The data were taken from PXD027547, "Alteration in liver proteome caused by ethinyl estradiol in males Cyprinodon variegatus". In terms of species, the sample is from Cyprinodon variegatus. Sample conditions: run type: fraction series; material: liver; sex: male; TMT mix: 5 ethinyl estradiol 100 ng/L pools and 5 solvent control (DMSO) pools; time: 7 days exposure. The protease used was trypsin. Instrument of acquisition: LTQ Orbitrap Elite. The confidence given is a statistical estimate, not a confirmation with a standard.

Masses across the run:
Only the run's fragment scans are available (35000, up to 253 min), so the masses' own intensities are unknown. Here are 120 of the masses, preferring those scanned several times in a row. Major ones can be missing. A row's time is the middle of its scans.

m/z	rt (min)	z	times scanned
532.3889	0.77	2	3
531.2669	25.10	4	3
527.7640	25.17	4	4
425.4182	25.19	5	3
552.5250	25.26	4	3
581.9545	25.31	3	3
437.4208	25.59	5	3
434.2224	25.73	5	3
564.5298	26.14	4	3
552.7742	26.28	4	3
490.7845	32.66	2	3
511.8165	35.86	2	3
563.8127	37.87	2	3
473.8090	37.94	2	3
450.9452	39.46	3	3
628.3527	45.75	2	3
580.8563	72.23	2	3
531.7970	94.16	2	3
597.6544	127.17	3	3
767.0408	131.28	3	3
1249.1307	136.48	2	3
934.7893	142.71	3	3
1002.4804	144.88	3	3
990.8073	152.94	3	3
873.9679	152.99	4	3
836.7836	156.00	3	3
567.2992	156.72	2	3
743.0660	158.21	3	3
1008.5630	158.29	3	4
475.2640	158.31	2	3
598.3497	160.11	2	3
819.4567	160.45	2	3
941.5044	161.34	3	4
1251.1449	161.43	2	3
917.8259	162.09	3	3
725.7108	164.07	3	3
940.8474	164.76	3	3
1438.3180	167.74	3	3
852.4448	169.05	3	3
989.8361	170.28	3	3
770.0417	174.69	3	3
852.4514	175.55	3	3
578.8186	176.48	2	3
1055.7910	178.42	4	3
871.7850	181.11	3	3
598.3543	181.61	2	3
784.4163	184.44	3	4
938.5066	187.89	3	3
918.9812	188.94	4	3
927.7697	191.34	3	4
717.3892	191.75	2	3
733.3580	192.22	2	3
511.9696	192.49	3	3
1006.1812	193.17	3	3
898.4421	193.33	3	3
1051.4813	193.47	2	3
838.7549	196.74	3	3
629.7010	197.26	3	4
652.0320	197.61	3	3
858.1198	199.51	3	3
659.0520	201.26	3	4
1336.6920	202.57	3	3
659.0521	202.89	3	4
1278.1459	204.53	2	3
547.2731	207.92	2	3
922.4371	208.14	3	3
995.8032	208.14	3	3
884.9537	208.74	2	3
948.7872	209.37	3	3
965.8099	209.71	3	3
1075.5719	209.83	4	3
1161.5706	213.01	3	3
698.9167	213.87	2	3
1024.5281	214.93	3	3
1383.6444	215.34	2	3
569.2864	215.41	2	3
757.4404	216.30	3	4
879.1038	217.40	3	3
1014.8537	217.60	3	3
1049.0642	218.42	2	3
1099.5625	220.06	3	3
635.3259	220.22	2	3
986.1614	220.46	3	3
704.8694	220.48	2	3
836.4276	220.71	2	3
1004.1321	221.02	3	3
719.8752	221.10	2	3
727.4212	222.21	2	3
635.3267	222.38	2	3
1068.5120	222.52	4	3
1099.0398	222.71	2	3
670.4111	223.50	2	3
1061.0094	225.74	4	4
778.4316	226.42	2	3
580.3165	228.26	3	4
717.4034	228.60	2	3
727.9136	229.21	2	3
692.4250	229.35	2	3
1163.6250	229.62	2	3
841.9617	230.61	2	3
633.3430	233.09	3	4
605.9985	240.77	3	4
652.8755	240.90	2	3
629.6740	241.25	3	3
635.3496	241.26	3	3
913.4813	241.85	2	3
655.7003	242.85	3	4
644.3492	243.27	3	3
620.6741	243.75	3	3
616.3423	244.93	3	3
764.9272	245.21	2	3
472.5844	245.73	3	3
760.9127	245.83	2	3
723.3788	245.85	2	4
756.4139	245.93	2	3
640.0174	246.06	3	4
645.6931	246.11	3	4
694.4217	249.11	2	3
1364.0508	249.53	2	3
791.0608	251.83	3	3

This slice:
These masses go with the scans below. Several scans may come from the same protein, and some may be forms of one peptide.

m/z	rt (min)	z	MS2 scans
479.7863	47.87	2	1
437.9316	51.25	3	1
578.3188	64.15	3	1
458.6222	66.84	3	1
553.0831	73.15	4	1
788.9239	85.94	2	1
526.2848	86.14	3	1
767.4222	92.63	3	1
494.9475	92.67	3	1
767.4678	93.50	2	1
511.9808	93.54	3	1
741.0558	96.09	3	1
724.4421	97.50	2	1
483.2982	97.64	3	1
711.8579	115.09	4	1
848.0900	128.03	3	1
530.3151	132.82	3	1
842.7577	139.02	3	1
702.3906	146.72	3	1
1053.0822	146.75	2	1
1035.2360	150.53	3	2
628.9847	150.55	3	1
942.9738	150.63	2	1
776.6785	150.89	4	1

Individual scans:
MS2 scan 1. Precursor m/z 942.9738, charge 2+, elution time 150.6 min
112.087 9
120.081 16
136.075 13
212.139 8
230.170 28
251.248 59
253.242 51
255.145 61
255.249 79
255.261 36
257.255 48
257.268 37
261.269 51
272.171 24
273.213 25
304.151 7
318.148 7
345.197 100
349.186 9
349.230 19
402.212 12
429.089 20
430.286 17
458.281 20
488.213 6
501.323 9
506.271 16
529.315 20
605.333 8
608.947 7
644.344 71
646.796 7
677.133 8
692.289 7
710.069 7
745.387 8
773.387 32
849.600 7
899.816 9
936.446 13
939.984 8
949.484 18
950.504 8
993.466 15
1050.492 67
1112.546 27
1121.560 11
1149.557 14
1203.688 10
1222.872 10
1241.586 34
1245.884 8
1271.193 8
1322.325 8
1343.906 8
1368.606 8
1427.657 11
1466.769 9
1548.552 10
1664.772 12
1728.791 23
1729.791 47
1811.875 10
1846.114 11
Fragment matches:
- imm R-NH3, 112.09
- imm F, 120.08
- imm Y, 136.08
- tag ion, 230.17
- y2-NH3, 255.15
- y2, 272.17
- MVS internal, 318.15
- b1, 345.20
- y3-NH3, 402.21
- a2, 430.29
- b2, 458.28
- a3, 501.32
- y4, 506.27
- b3, 529.32
- y5, 605.33
- b4, 644.34
- a5, 745.39
- b5, 773.39
- b6, 936.45
- y9, 949.48
- b7, 993.47
- b8, 1050.49
- y10, 1112.55
- a9, 1121.56
- b9, 1149.56
- y11, 1241.59
- y13, 1427.66
Candidate sequences:
1. [+229.1629]-DLADEYGGVMVSFPR	near certain

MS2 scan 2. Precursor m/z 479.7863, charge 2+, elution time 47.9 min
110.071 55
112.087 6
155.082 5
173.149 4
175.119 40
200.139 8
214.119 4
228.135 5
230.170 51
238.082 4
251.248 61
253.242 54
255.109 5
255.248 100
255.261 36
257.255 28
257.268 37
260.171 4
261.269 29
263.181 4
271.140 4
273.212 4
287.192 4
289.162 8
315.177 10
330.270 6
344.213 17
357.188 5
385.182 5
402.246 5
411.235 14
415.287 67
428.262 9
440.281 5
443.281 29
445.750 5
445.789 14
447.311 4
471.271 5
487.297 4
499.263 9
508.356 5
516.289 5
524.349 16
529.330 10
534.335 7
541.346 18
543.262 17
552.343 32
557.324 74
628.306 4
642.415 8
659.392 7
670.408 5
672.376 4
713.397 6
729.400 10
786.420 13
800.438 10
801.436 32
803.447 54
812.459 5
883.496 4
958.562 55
Fragment matches:
- imm R-NH3, 112.09
- y1, 175.12
- tag ion, 230.17
- GVN internal, 271.14
- b1, 287.19
- y2, 289.16
- b2, 344.21
- y3, 402.25
- a3, 415.29
- b3, 443.28
- prec-NH3²⁺, 471.27
- y4-NH3, 499.26
- y4, 516.29
- a4, 529.33
- b4, 557.32
- a5, 642.42
- b5, 670.41
- y6, 672.38
- prec, 958.56
Candidate sequences:
1. [+229.1629]-GGVNINR	very likely

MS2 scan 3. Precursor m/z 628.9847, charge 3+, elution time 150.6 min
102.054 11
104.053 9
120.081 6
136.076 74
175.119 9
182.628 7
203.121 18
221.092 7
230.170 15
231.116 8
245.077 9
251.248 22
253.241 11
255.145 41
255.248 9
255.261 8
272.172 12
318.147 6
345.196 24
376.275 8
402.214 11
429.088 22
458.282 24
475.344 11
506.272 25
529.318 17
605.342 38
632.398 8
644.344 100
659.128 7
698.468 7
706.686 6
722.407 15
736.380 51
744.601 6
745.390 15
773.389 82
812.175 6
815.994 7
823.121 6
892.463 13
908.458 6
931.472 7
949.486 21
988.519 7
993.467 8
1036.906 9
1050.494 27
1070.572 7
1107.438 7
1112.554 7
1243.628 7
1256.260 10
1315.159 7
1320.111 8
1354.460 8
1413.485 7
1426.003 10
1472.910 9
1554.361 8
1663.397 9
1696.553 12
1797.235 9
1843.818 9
Same neutral mass as scan 1, at another charge and at about the same time. Recurring here: scan 1's b5, b7, b8, y2, y4, y5, y9 and y10.
Fragment matches:
- imm E, 102.05
- imm M, 104.05
- imm F, 120.08
- imm Y, 136.08
- y1, 175.12
- VM-CO internal, 203.12
- YG internal, 221.09
- tag ion, 230.17
- VM internal, 231.12
- DE internal, 245.08
- y2-NH3, 255.15
- y2, 272.17
- MVS internal, 318.15
- b1, 345.20
- y3-NH3, 402.21
- b2, 458.28
- y4, 506.27
- b3, 529.32
- y5, 605.34
- b4, 644.34
- y6, 736.38
- a5, 745.39
- b5, 773.39
- y8, 892.46
- y9-H2O, 931.47
- y9, 949.49
- b7, 993.47
- b8, 1050.49
- y10, 1112.55
Candidate sequences:
1. [+229.1629]-DLADEYGGVMVSFPR	near certain

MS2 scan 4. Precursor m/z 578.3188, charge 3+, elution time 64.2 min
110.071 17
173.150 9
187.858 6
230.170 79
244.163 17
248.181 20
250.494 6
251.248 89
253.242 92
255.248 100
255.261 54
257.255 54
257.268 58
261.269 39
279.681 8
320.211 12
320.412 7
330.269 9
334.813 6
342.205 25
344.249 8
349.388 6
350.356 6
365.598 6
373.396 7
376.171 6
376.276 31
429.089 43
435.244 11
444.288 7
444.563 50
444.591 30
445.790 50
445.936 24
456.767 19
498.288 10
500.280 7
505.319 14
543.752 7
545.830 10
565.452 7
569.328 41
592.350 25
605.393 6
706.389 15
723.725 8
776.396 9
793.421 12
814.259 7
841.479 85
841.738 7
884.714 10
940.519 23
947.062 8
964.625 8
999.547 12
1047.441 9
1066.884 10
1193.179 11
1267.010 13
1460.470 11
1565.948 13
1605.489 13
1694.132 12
Fragment matches:
- tag ion, 230.17
- b4²⁺, 342.21
- y1, 376.28
- b5²⁺, 435.24
- b2-NH3, 498.29
- y2, 505.32
- b3-NH3, 569.33
- y3, 592.35
- y4, 706.39
- y5-NH3, 776.40
- y5, 793.42
- b6, 940.52
Candidate sequences:
1. [+229.1629]-REAPWASNSEK[+229.1629]	very likely

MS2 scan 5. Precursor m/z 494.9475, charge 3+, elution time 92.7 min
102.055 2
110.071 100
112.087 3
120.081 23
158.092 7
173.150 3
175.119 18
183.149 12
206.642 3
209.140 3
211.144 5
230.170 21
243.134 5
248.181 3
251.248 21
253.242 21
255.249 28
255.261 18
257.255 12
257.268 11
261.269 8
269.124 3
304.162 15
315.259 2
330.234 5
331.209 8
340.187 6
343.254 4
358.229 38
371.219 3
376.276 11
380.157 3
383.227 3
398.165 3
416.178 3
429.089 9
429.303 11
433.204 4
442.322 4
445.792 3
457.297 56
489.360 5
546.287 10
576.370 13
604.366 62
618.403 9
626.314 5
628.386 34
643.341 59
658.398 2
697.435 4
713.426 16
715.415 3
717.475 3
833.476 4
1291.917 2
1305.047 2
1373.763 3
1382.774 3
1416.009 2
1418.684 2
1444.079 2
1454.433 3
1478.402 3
Fragment matches:
- imm E, 102.06
- imm H, 110.07
- imm R-NH3, 112.09
- imm F, 120.08
- y1-NH3, 158.09
- y1, 175.12
- PL-CO internal, 183.15
- PL internal, 211.14
- tag ion, 230.17
- LE internal, 243.13
- y2, 304.16
- a1, 330.23
- PLE internal, 340.19
- b1, 358.23
- b4²⁺, 371.22
- y3-NH3, 416.18
- a2, 429.30
- y3, 433.20
- b2, 457.30
- y4, 546.29
- a3, 576.37
- b3, 604.37
- y5-NH3, 626.31
- y5, 643.34
Candidate sequences:
1. [+229.1629]-QVFHVPLEER	near certain

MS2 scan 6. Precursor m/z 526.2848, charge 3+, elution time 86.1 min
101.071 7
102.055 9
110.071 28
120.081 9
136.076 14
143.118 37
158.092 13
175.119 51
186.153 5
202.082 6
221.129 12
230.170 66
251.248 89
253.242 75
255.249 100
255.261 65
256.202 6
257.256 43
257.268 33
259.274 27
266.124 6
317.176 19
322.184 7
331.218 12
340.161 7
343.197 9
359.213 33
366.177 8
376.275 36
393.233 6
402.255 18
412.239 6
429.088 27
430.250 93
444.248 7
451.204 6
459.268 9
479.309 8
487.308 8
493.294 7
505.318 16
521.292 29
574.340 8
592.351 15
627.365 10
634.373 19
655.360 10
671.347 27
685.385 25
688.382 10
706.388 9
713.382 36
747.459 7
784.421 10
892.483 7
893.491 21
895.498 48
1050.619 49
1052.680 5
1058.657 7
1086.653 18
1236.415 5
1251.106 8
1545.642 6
Relative to scan 4, this peptide measures about 156.10 Da lighter. Recurring here: scan 4's y1, y2, y3 and y4. Moved by the same mass: scan 4's b6 to 784.42 (b5 here).
Fragment matches:
- imm E, 102.06
- tag ion, 230.17
- a1, 331.22
- b1, 359.21
- y1, 376.28
- a2, 402.26
- b2-H2O, 412.24
- b2, 430.25
- y2-H2O, 487.31
- y2, 505.32
- y3-H2O, 574.34
- y3, 592.35
- a4, 685.39
- y4-H2O, 688.38
- y4, 706.39
- b4, 713.38
- b5, 784.42
Candidate sequences:
1. [+229.1629]-EAPWASNSEK[+229.1629]	near certain

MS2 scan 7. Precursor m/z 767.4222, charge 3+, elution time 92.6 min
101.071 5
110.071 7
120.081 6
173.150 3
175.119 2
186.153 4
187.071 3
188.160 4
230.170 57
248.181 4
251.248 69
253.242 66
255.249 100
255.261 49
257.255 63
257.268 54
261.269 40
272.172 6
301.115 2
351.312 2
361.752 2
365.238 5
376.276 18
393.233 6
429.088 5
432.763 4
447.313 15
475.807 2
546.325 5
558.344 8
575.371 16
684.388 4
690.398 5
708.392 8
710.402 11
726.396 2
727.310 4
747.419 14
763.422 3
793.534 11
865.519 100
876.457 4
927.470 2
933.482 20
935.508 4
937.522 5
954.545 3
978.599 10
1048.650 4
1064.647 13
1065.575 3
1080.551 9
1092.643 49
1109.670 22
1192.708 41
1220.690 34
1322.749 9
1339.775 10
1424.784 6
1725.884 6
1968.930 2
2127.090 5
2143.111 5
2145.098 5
Fragment matches:
- imm Q, 101.07
- imm F, 120.08
- tag ion, 230.17
- GDQ internal, 301.12
- a1, 365.24
- y1, 376.28
- b1, 393.23
- y2, 447.31
- y3-NH3, 558.34
- y3, 575.37
- b7²⁺, 684.39
- y4, 690.40
- y5, 747.42
- b3, 865.52
- y6, 876.46
- b12²⁺, 927.47
- y7, 933.48
- b4, 978.60
- a5, 1064.65
- y8, 1080.55
- b5, 1092.64
- b8, 1424.78
- b11, 1725.88
Candidate sequences:
1. [+229.1629]-YK[+229.1629]DINQFGEGDQAK[+229.1629]	near certain

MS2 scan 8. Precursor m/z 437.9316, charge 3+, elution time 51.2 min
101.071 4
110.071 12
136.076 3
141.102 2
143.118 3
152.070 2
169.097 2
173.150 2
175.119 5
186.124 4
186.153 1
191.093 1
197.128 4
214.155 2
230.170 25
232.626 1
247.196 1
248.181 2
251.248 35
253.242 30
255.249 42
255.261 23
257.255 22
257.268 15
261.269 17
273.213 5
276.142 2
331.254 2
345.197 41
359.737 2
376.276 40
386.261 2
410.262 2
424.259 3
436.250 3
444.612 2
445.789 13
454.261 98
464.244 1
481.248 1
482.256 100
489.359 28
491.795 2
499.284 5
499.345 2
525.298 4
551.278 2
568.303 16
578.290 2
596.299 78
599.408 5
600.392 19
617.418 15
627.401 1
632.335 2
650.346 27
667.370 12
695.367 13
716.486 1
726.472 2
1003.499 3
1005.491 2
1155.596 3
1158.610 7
Fragment matches:
- imm Q, 101.07
- imm H, 110.07
- tag ion, 230.17
- b2-H2O²⁺, 232.63
- b1, 345.20
- y1, 376.28
- a2, 454.26
- b2-H2O, 464.24
- b2, 482.26
- y2, 489.36
- a3, 568.30
- b3-H2O, 578.29
- b3, 596.30
- y3-H2O, 599.41
- y3-NH3, 600.39
- y3, 617.42
- a4, 667.37
- b4, 695.37
- y4, 716.49
Candidate sequences:
1. [+229.1629]-DHNVQIK[+229.1629]	near certain

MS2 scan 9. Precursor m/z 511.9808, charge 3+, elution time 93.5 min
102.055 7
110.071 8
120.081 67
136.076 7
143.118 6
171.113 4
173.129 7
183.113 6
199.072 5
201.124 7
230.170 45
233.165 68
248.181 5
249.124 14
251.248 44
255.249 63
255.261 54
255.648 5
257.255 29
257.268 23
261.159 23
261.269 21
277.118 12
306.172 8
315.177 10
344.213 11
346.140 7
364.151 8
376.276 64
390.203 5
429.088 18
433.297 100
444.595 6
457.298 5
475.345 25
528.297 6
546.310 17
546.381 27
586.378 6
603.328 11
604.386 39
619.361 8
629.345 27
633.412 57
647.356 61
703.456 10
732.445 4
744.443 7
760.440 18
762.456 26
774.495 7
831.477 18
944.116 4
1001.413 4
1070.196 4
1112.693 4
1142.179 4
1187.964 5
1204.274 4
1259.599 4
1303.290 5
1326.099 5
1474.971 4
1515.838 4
Fragment matches:
- imm E, 102.06
- tag ion, 230.17
- b1, 344.21
- y1, 376.28
- y2, 475.35
- b3-H2O, 528.30
- b3, 546.31
- y3-H2O, 586.38
- y3, 604.39
- a4, 619.36
- b4-H2O, 629.35
- b4, 647.36
- y4, 703.46
- a5, 732.45
- b5, 760.44
- y5, 774.50
- b6, 831.48
Candidate sequences:
1. [+229.1629]-NTTTIAVEVK[+229.1629]	near certain

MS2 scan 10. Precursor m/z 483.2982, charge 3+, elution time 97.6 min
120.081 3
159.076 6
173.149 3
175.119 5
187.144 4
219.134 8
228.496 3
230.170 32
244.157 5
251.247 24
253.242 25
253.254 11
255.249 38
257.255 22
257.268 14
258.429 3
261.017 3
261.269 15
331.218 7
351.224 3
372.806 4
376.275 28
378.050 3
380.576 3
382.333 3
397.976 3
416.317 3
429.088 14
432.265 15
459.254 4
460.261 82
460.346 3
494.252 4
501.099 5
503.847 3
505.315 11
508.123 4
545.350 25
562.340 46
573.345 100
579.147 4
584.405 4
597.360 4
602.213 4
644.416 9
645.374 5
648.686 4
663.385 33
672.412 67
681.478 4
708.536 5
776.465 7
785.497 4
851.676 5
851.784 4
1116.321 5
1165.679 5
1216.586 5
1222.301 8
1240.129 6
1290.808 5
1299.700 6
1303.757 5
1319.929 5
Fragment matches:
- TG internal, 159.08
- tag ion, 230.17
- y2-H2O²⁺, 244.16
- b1, 331.22
- y1, 376.28
- a2, 432.27
- b2, 460.26
- y2, 505.32
- a3, 545.35
- y3, 562.34
- b3, 573.35
- a4, 644.42
- y4-H2O, 645.37
- y4, 663.39
- b4, 672.41
- y5, 776.47
- b5, 785.50
Candidate sequences:
1. [+229.1629]-TEIVITGEK[+229.1629]	near certain

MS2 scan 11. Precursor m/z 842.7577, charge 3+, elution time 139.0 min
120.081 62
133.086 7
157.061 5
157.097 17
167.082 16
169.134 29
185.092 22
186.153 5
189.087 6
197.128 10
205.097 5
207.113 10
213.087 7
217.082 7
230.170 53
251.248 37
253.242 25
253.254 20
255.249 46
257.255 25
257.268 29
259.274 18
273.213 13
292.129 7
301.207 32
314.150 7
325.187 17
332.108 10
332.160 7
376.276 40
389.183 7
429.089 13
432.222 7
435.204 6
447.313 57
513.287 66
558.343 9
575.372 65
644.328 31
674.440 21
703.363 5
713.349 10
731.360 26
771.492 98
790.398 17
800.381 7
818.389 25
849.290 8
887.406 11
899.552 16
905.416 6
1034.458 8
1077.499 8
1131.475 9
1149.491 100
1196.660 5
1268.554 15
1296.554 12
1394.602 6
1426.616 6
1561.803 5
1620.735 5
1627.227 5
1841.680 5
Fragment matches:
- imm F, 120.08
- PS-CO internal, 157.10
- PS-H2O internal, 167.08
- PV-CO internal, 169.13
- PS internal, 185.09
- SE-CO internal, 189.09
- PV internal, 197.13
- FG internal, 205.10
- PD internal, 213.09
- SE internal, 217.08
- tag ion, 230.17
- a1, 273.21
- SFG internal, 292.13
- b1, 301.21
- FPS-H2O internal, 314.15
- PVQ internal, 325.19
- SED internal, 332.11
- FPS internal, 332.16
- y1, 376.28
- PSFG internal, 389.18
- y2, 447.31
- b3, 513.29
- y3-NH3, 558.34
- y3, 575.37
- b4, 644.33
- y4, 674.44
- a5, 703.36
- b5-H2O, 713.35
- b5, 731.36
- y5, 771.49
- a6, 790.40
- b6-H2O, 800.38
- b6, 818.39
- b7-H2O, 887.41
- y7, 899.55
- b7, 905.42
- b8, 1034.46
- b9-H2O, 1131.48
- b9, 1149.49
- b10, 1296.55
Candidate sequences:
1. [+229.1629]-APDMSSSEDFPSFGAPVQAK[+229.1629]	near certain

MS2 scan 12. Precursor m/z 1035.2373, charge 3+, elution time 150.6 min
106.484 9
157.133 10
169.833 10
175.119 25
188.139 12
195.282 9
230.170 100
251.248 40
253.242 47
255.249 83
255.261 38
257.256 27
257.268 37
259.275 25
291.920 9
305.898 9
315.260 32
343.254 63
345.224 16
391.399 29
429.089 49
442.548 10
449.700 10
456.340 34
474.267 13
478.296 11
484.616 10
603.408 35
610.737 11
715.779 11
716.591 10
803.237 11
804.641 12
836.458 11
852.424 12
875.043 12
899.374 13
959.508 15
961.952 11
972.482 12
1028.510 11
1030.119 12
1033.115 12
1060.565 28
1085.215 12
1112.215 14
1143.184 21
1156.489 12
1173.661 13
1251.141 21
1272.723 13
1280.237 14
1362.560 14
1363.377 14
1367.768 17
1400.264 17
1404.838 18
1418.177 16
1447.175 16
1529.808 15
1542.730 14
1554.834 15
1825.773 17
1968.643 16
Fragment matches:
- y1, 175.12
- tag ion, 230.17
- a1, 315.26
- b1, 343.25
- y3, 345.22
- b2, 456.34
- y4, 474.27
- b3, 603.41
- y9, 959.51
- y10, 1060.57
- y11, 1173.66
- y21²⁺, 1251.14
- y12, 1272.72
- y14, 1529.81
Candidate sequences:
1. [+229.1629]-IIFPASEDK[+229.1629]DQEVITVVGTEEAVR	very likely

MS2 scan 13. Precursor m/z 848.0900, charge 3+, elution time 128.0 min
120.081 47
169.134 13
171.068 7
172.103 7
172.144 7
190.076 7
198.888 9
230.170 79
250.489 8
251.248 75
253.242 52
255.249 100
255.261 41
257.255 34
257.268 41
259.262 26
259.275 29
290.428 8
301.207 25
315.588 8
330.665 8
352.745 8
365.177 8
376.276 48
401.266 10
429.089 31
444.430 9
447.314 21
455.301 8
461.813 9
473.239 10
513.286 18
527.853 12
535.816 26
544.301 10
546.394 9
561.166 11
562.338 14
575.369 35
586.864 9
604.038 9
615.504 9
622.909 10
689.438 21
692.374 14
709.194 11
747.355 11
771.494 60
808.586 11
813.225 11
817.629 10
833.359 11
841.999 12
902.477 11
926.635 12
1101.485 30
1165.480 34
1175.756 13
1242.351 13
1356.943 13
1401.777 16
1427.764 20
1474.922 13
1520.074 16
Relative to scan 11, this peptide measures about 16.00 Da heavier. Shared peaks include scan 11's b1, b3, y1, y2, y3 and y5. Moved by the same mass: that scan's b5 to 747.36, b9 to 1165.48.
Fragment matches:
- imm F, 120.08
- tag ion, 230.17
- b1, 301.21
- y1, 376.28
- y2, 447.31
- b3, 513.29
- y3, 575.37
- b5, 747.36
- y5, 771.49
- b9-CH4SO, 1101.49
- b9, 1165.48
Candidate sequences:
1. [+229.1629]-APDM[+15.9949]SSSEDFPSFGAPVQAK[+229.1629]	very likely

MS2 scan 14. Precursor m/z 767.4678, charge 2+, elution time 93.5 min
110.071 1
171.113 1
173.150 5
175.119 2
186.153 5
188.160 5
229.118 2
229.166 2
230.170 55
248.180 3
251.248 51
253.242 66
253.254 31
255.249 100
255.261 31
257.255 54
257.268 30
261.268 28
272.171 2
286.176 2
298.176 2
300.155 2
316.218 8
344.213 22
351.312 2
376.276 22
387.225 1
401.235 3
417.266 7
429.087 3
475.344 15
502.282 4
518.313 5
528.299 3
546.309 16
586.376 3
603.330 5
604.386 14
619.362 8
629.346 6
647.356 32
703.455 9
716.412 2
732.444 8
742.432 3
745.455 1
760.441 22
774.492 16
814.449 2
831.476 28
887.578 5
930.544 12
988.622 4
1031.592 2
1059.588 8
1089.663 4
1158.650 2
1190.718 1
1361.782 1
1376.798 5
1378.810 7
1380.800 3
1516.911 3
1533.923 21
The same neutral mass as scan 9, in a different charge state and at about the same time. Shared peaks include scan 9's b4, b5, b6, y1, y2, y3, y4 and y5.
Fragment matches:
- tag ion, 230.17
- TIA internal, 286.18
- AVE internal, 300.16
- a1, 316.22
- b1, 344.21
- y1, 376.28
- TTIA internal, 387.23
- a2, 417.27
- y2, 475.34
- a3, 518.31
- b3-H2O, 528.30
- b3, 546.31
- y3-H2O, 586.38
- y3, 604.39
- a4, 619.36
- b4-H2O, 629.35
- b4, 647.36
- y4, 703.46
- a5, 732.44
- b5-H2O, 742.43
- b5, 760.44
- y5, 774.49
- b6-NH3, 814.45
- b6, 831.48
- y6, 887.58
- b7, 930.54
- y7, 988.62
- a8, 1031.59
- b8, 1059.59
- y8, 1089.66
- b9, 1158.65
- y9, 1190.72
- prec, 1533.92
Candidate sequences:
1. [+229.1629]-NTTTIAVEVK[+229.1629]	near certain

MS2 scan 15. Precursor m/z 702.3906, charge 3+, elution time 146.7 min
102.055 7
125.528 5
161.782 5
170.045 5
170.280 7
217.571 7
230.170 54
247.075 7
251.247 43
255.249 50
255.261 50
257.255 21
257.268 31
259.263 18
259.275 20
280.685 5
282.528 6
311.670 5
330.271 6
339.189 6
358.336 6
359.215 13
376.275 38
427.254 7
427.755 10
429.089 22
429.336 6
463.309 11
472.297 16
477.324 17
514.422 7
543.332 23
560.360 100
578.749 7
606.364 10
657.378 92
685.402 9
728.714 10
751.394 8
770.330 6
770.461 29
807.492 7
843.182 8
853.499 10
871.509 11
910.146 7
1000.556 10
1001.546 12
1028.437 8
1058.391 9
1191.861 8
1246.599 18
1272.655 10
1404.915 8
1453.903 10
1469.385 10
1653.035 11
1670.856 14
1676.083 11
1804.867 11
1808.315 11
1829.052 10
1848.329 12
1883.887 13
Fragment matches:
- imm E, 102.06
- tag ion, 230.17
- y3²⁺, 280.69
- b1, 359.22
- y1, 376.28
- y2, 463.31
- b2, 472.30
- b3, 543.33
- y3, 560.36
- b4, 657.38
- b5, 770.46
- b6-H2O, 853.50
- b6, 871.51
- b7, 1000.56
Candidate sequences:
1. [+229.1629]-ELANITEMDVSIPSK[+229.1629]	near certain

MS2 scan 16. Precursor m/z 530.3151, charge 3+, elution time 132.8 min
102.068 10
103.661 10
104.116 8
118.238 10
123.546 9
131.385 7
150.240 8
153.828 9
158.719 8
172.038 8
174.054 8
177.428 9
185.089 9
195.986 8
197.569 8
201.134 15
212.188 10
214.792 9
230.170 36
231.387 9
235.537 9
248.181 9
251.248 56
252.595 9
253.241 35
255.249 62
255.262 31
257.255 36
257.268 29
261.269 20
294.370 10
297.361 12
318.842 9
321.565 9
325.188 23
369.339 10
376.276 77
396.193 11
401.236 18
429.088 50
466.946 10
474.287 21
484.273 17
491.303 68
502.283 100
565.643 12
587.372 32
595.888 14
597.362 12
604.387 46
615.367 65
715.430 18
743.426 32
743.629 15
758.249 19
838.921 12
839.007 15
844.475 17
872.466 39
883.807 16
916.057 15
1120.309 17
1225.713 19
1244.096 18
Fragment matches:
- tag ion, 230.17
- y1, 376.28
- b2, 401.24
- a3, 474.29
- b3-H2O, 484.27
- y2, 491.30
- b3, 502.28
- a4, 587.37
- b4-H2O, 597.36
- y3, 604.39
- b4, 615.37
- a5, 715.43
- b5, 743.43
- a6, 844.48
- b6, 872.47
Candidate sequences:
1. [+229.1629]-GNTLQEILDK[+229.1629]	near certain

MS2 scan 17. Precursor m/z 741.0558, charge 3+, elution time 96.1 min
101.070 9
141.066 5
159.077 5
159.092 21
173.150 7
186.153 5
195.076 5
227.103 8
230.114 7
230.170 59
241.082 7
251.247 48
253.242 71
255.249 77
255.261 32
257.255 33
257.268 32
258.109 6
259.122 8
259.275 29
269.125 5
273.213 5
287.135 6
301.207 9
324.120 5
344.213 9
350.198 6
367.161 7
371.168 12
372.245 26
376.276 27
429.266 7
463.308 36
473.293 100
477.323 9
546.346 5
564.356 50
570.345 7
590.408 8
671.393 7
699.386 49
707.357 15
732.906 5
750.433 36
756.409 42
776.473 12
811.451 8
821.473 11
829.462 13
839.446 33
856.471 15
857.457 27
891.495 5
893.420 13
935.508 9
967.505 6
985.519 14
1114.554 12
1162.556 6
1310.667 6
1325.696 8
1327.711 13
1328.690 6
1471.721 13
Fragment matches:
- imm Q, 101.07
- GT-H2O internal, 141.07
- GT internal, 159.08
- imm W, 159.09
- PE internal, 227.10
- TQ internal, 230.11
- tag ion, 230.17
- QE internal, 258.11
- GTQ-H2O internal, 269.13
- a1, 273.21
- GTQ internal, 287.14
- b1, 301.21
- b2, 372.25
- y1, 376.28
- y2, 463.31
- b3, 473.29
- y3-H2O, 546.35
- y3, 564.36
- b4, 570.35
- a5, 671.39
- b5, 699.39
- y4, 750.43
- b6, 756.41
- y5, 821.47
- a7, 829.46
- b7-H2O, 839.45
- b7, 857.46
- y6, 935.51
- b8-H2O, 967.51
- b8, 985.52
- b9, 1114.55
- b13, 1471.72
Candidate sequences:
1. [+229.1629]-AATPEGTQETANAWTSK[+229.1629]	near certain
Likely also present: [+229.1629]-NTFDGELTK[+229.1629] (2+), giving y2 477.32, y3 590.41, b4 707.36, y5 776.47, y6 891.50, b6 893.42

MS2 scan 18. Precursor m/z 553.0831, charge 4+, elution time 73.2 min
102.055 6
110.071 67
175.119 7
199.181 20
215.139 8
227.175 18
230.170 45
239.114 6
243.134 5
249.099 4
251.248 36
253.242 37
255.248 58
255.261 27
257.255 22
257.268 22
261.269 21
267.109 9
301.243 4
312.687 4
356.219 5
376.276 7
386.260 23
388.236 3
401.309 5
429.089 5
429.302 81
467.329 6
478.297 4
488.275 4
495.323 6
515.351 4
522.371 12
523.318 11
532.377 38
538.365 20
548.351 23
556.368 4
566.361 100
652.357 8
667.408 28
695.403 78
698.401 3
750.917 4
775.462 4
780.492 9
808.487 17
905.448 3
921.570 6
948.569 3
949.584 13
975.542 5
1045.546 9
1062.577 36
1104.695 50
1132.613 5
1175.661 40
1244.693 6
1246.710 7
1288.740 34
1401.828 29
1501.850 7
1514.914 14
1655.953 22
Fragment matches:
- imm E, 102.06
- imm H, 110.07
- y1, 175.12
- IL-CO internal, 199.18
- EI-CO internal, 215.14
- IL internal, 227.18
- tag ion, 230.17
- HE-CO internal, 239.11
- EI internal, 243.13
- HE-H2O internal, 249.10
- HE internal, 267.11
- EIL internal, 356.22
- y4²⁺, 388.24
- a2, 401.31
- b2, 429.30
- K[+229.1629]H-CO internal, 467.33
- y6²⁺, 488.28
- K[+229.1629]H internal, 495.32
- y2-NH3, 515.35
- y2, 532.38
- a3, 538.37
- b3-H2O, 548.35
- b3, 566.36
- a4, 667.41
- b4, 695.40
- y4, 775.46
- a5, 780.49
- b5, 808.49
- b6, 921.57
- y6, 975.54
- y7-NH3, 1045.55
- y7, 1062.58
- y8, 1175.66
- y9, 1288.74
- y10, 1401.83
- y11, 1514.91
Candidate sequences:
1. AK[+229.1629]HEILLISAEQDK[+229.1629]R	near certain

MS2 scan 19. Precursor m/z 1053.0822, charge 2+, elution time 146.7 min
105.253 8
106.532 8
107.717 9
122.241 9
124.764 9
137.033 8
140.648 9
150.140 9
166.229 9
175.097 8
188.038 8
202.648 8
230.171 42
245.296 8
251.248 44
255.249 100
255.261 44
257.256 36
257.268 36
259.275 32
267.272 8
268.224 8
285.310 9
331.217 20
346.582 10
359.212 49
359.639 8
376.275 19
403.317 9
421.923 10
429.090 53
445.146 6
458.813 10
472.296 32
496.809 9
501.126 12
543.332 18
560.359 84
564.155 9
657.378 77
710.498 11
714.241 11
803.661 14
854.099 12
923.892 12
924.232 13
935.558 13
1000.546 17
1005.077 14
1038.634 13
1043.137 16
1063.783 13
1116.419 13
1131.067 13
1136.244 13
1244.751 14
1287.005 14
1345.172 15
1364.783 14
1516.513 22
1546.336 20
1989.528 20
The same neutral mass as scan 15, at another charge and at about the same time. The peaks in common include scan 15's b1, b2, b3, b4, b7, y1 and y3.
Fragment matches:
- tag ion, 230.17
- a1, 331.22
- b1, 359.21
- y1, 376.28
- b2, 472.30
- b3, 543.33
- y3, 560.36
- b4, 657.38
- b7, 1000.55
Candidate sequences:
1. [+229.1629]-ELANITEMDVSIPSK[+229.1629]	near certain

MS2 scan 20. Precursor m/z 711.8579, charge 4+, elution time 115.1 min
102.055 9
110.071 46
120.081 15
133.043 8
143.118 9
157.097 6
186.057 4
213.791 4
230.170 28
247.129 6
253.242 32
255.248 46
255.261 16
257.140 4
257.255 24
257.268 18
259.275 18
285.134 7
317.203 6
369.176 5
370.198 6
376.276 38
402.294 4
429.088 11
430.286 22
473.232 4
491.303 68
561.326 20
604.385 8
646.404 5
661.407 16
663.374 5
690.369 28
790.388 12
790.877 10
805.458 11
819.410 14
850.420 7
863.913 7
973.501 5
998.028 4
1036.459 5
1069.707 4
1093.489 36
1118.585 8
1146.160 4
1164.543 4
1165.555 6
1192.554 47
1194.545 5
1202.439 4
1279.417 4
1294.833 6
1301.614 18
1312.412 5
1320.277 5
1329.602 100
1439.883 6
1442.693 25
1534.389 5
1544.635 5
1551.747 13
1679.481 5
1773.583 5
Fragment matches:
- imm E, 102.06
- imm H, 110.07
- imm F, 120.08
- imm C(cam), 133.04
- GV internal, 157.10
- tag ion, 230.17
- HF-CO internal, 257.14
- HF internal, 285.13
- b1, 317.20
- y1, 376.28
- a2, 402.29
- b2, 430.29
- y2, 491.30
- b3, 561.33
- y3, 604.39
- y4, 661.41
- b4, 690.37
- b12²⁺, 790.39
- y6, 805.46
- b5, 819.41
- b13²⁺, 863.91
- b7, 1036.46
- b8, 1093.49
- y9, 1118.59
- b9, 1192.55
- a10, 1301.61
- b10, 1329.60
- b11, 1442.69
Candidate sequences:
1. [+229.1629]-SIMEEC[+57.0215]GGVHIHFPSEGSGIDK[+229.1629]	near certain

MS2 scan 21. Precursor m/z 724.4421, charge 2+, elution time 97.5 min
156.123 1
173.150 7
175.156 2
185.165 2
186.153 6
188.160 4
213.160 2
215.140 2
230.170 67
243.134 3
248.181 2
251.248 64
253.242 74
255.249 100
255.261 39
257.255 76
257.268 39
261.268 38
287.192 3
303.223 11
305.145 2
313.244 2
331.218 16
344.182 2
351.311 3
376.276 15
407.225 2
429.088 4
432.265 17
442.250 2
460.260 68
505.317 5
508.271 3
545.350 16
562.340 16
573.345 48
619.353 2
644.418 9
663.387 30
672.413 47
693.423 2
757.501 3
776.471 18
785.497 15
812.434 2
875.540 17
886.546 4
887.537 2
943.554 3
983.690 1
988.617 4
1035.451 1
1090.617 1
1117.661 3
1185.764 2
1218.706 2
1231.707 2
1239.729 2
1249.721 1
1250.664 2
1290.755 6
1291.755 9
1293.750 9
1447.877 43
Same neutral mass as scan 10, at another charge and at about the same time. Recurring here: that scan's b3, b4, b5, y1, y2, y3, y4 and y5.
Fragment matches:
- tag ion, 230.17
- a1, 303.22
- b1, 331.22
- y1, 376.28
- a2, 432.27
- b2-H2O, 442.25
- b2, 460.26
- y2, 505.32
- a3, 545.35
- y3, 562.34
- b3, 573.35
- a4, 644.42
- y4, 663.39
- b4, 672.41
- a5, 757.50
- y5, 776.47
- b5, 785.50
- y6, 875.54
- b6, 886.55
- y7, 988.62
- y8, 1117.66
- prec, 1447.88
Candidate sequences:
1. [+229.1629]-TEIVITGEK[+229.1629]	near certain

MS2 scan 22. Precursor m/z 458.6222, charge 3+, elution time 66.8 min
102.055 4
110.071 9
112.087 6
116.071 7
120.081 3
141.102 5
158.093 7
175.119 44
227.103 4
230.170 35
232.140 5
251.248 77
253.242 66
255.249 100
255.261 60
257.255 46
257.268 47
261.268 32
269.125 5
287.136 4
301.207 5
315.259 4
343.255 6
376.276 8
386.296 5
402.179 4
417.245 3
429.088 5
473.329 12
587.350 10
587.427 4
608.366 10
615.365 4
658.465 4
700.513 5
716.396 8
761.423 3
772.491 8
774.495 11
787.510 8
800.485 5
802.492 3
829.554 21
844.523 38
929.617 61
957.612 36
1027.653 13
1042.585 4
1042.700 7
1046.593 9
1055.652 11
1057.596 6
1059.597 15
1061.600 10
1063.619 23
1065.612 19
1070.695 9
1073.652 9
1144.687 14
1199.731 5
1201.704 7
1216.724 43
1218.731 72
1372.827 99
Fragment matches:
- imm E, 102.06
- imm R-NH3, 112.09
- y1-NH3, 158.09
- y1, 175.12
- tag ion, 230.17
- y2-NH3, 287.14
- b1, 301.21
- y3, 417.25
- y5, 587.35
- b2, 658.47
- y6, 716.40
- b3, 787.51
- b4, 844.52
- a5, 929.62
- b5, 957.61
- a6, 1042.70
- b6, 1070.70
- y7, 1073.65
- b7, 1199.73
Candidate sequences:
1. [+229.1629]-AK[+229.1629]EGLLER	very likely

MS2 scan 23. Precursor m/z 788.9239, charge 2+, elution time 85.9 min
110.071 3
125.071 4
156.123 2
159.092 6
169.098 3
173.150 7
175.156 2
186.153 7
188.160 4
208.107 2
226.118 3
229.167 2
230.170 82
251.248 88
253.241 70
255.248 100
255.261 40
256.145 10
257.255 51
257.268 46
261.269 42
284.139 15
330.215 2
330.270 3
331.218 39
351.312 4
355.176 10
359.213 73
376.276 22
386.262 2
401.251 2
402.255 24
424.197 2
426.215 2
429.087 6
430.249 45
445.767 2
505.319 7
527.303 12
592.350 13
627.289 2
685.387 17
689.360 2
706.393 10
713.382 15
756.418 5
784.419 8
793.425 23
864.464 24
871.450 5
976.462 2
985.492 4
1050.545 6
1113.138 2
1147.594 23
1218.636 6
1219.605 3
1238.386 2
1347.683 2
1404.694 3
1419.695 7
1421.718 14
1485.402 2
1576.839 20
The same neutral mass as scan 6, at another charge and at about the same time. Shared peaks include that scan's b1, b2, b4, b5, y1, y2, y3 and y4.
Fragment matches:
- imm W, 159.09
- tag ion, 230.17
- a1, 331.22
- APW internal, 355.18
- b1, 359.21
- y1, 376.28
- a2, 402.26
- APWA internal, 426.22
- b2, 430.25
- y2, 505.32
- b3, 527.30
- y3, 592.35
- a4, 685.39
- y4-NH3, 689.36
- y4, 706.39
- b4, 713.38
- b5, 784.42
- y5, 793.43
- y6, 864.46
- b6, 871.45
- b7, 985.49
- y7, 1050.55
- y8, 1147.59
- y9, 1218.64
- prec, 1576.84
Candidate sequences:
1. [+229.1629]-EAPWASNSEK[+229.1629]	near certain

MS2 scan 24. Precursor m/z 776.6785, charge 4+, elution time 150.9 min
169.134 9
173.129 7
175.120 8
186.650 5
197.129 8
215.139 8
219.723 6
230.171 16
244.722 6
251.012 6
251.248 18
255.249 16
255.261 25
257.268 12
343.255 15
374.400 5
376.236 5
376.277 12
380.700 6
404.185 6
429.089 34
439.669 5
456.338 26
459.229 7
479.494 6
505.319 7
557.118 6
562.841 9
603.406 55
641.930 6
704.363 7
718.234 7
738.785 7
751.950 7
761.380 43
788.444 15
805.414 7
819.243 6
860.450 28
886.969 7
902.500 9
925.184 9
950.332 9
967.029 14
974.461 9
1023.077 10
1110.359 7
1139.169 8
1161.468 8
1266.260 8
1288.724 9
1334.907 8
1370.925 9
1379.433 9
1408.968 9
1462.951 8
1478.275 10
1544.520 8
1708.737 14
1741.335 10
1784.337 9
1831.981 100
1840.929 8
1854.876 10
Same neutral mass as scan 12, at another charge and at about the same time. Shared peaks include that scan's b1, b2, b3 and y1.
Fragment matches:
- y1, 175.12
- tag ion, 230.17
- b1, 343.26
- b2, 456.34
- b3, 603.41
- y6, 704.36
- y7, 761.38
- y8, 860.45
- b12, 1831.98
Candidate sequences:
1. [+229.1629]-IIFPASEDK[+229.1629]DQEVITVVGTEEAVR	very likely

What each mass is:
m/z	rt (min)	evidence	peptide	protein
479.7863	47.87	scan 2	[+229.1629]-GGVNINR	Vigilin (A0A3Q2GMX5)
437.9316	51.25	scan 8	[+229.1629]-DHNVQIK[+229.1629]	Vigilin (A0A3Q2GMX5)
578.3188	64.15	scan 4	[+229.1629]-REAPWASNSEK[+229.1629]	Vigilin (A0A3Q2GMX5)
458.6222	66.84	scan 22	[+229.1629]-AK[+229.1629]EGLLER	Vigilin (A0A3Q2GMX5)
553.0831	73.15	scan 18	AK[+229.1629]HEILLISAEQDK[+229.1629]R	Vigilin (A0A3Q2GMX5)
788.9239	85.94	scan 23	[+229.1629]-EAPWASNSEK[+229.1629]	Vigilin (A0A3Q2GMX5)
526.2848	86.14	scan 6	[+229.1629]-EAPWASNSEK[+229.1629]	Vigilin (A0A3Q2GMX5)
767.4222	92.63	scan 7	[+229.1629]-YK[+229.1629]DINQFGEGDQAK[+229.1629]	Vigilin (A0A3Q2GMX5)
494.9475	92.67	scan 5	[+229.1629]-QVFHVPLEER	Vigilin (A0A3Q2GMX5)
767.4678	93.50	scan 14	[+229.1629]-NTTTIAVEVK[+229.1629]	Vigilin (A0A3Q2GMX5)
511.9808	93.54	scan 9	[+229.1629]-NTTTIAVEVK[+229.1629]	Vigilin (A0A3Q2GMX5)
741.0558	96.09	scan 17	[+229.1629]-AATPEGTQETANAWTSK[+229.1629]	Vigilin (A0A3Q2GMX5)
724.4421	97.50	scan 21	[+229.1629]-TEIVITGEK[+229.1629]	Vigilin (A0A3Q2GMX5)
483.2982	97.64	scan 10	[+229.1629]-TEIVITGEK[+229.1629]	Vigilin (A0A3Q2GMX5)
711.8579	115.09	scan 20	[+229.1629]-SIMEEC[+57.0215]GGVHIHFPSEGSGIDK[+229.1629]	Vigilin (A0A3Q2GMX5)
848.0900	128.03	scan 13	[+229.1629]-APDM[+15.9949]SSSEDFPSFGAPVQAK[+229.1629]	Vigilin (A0A3Q2GMX5)
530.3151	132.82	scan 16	[+229.1629]-GNTLQEILDK[+229.1629]	Vigilin (A0A3Q2GMX5)
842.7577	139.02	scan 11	[+229.1629]-APDMSSSEDFPSFGAPVQAK[+229.1629]	Vigilin (A0A3Q2GMX5)
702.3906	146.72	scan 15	[+229.1629]-ELANITEMDVSIPSK[+229.1629]	Vigilin (A0A3Q2GMX5)
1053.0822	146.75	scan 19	[+229.1629]-ELANITEMDVSIPSK[+229.1629]	Vigilin (A0A3Q2GMX5)
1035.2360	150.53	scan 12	[+229.1629]-IIFPASEDK[+229.1629]DQEVITVVGTEEAVR	Vigilin (A0A3Q2GMX5)
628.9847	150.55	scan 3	[+229.1629]-DLADEYGGVMVSFPR	Vigilin (A0A3Q2GMX5)
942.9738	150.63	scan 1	[+229.1629]-DLADEYGGVMVSFPR	Vigilin (A0A3Q2GMX5)
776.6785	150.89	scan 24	[+229.1629]-IIFPASEDK[+229.1629]DQEVITVVGTEEAVR	Vigilin (A0A3Q2GMX5)

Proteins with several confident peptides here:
- Scans 1, 2, 3, 4, 5, 6, 7, 8, 9, 10, 11, 12, 13, 14, 15, 16, 17, 18, 19, 20, 21, 22, 23 and 24: 17 peptides of Vigilin (A0A3Q2GMX5). These scans cover residues 52-68, 79-88, 90-103, 209-223, 267-275, 295-304, 316-325, 455-461, 650-664, 679-700, 762-785, 826-840, 903-909, 1029-1036 and 1231-1261 of its 1270 residues.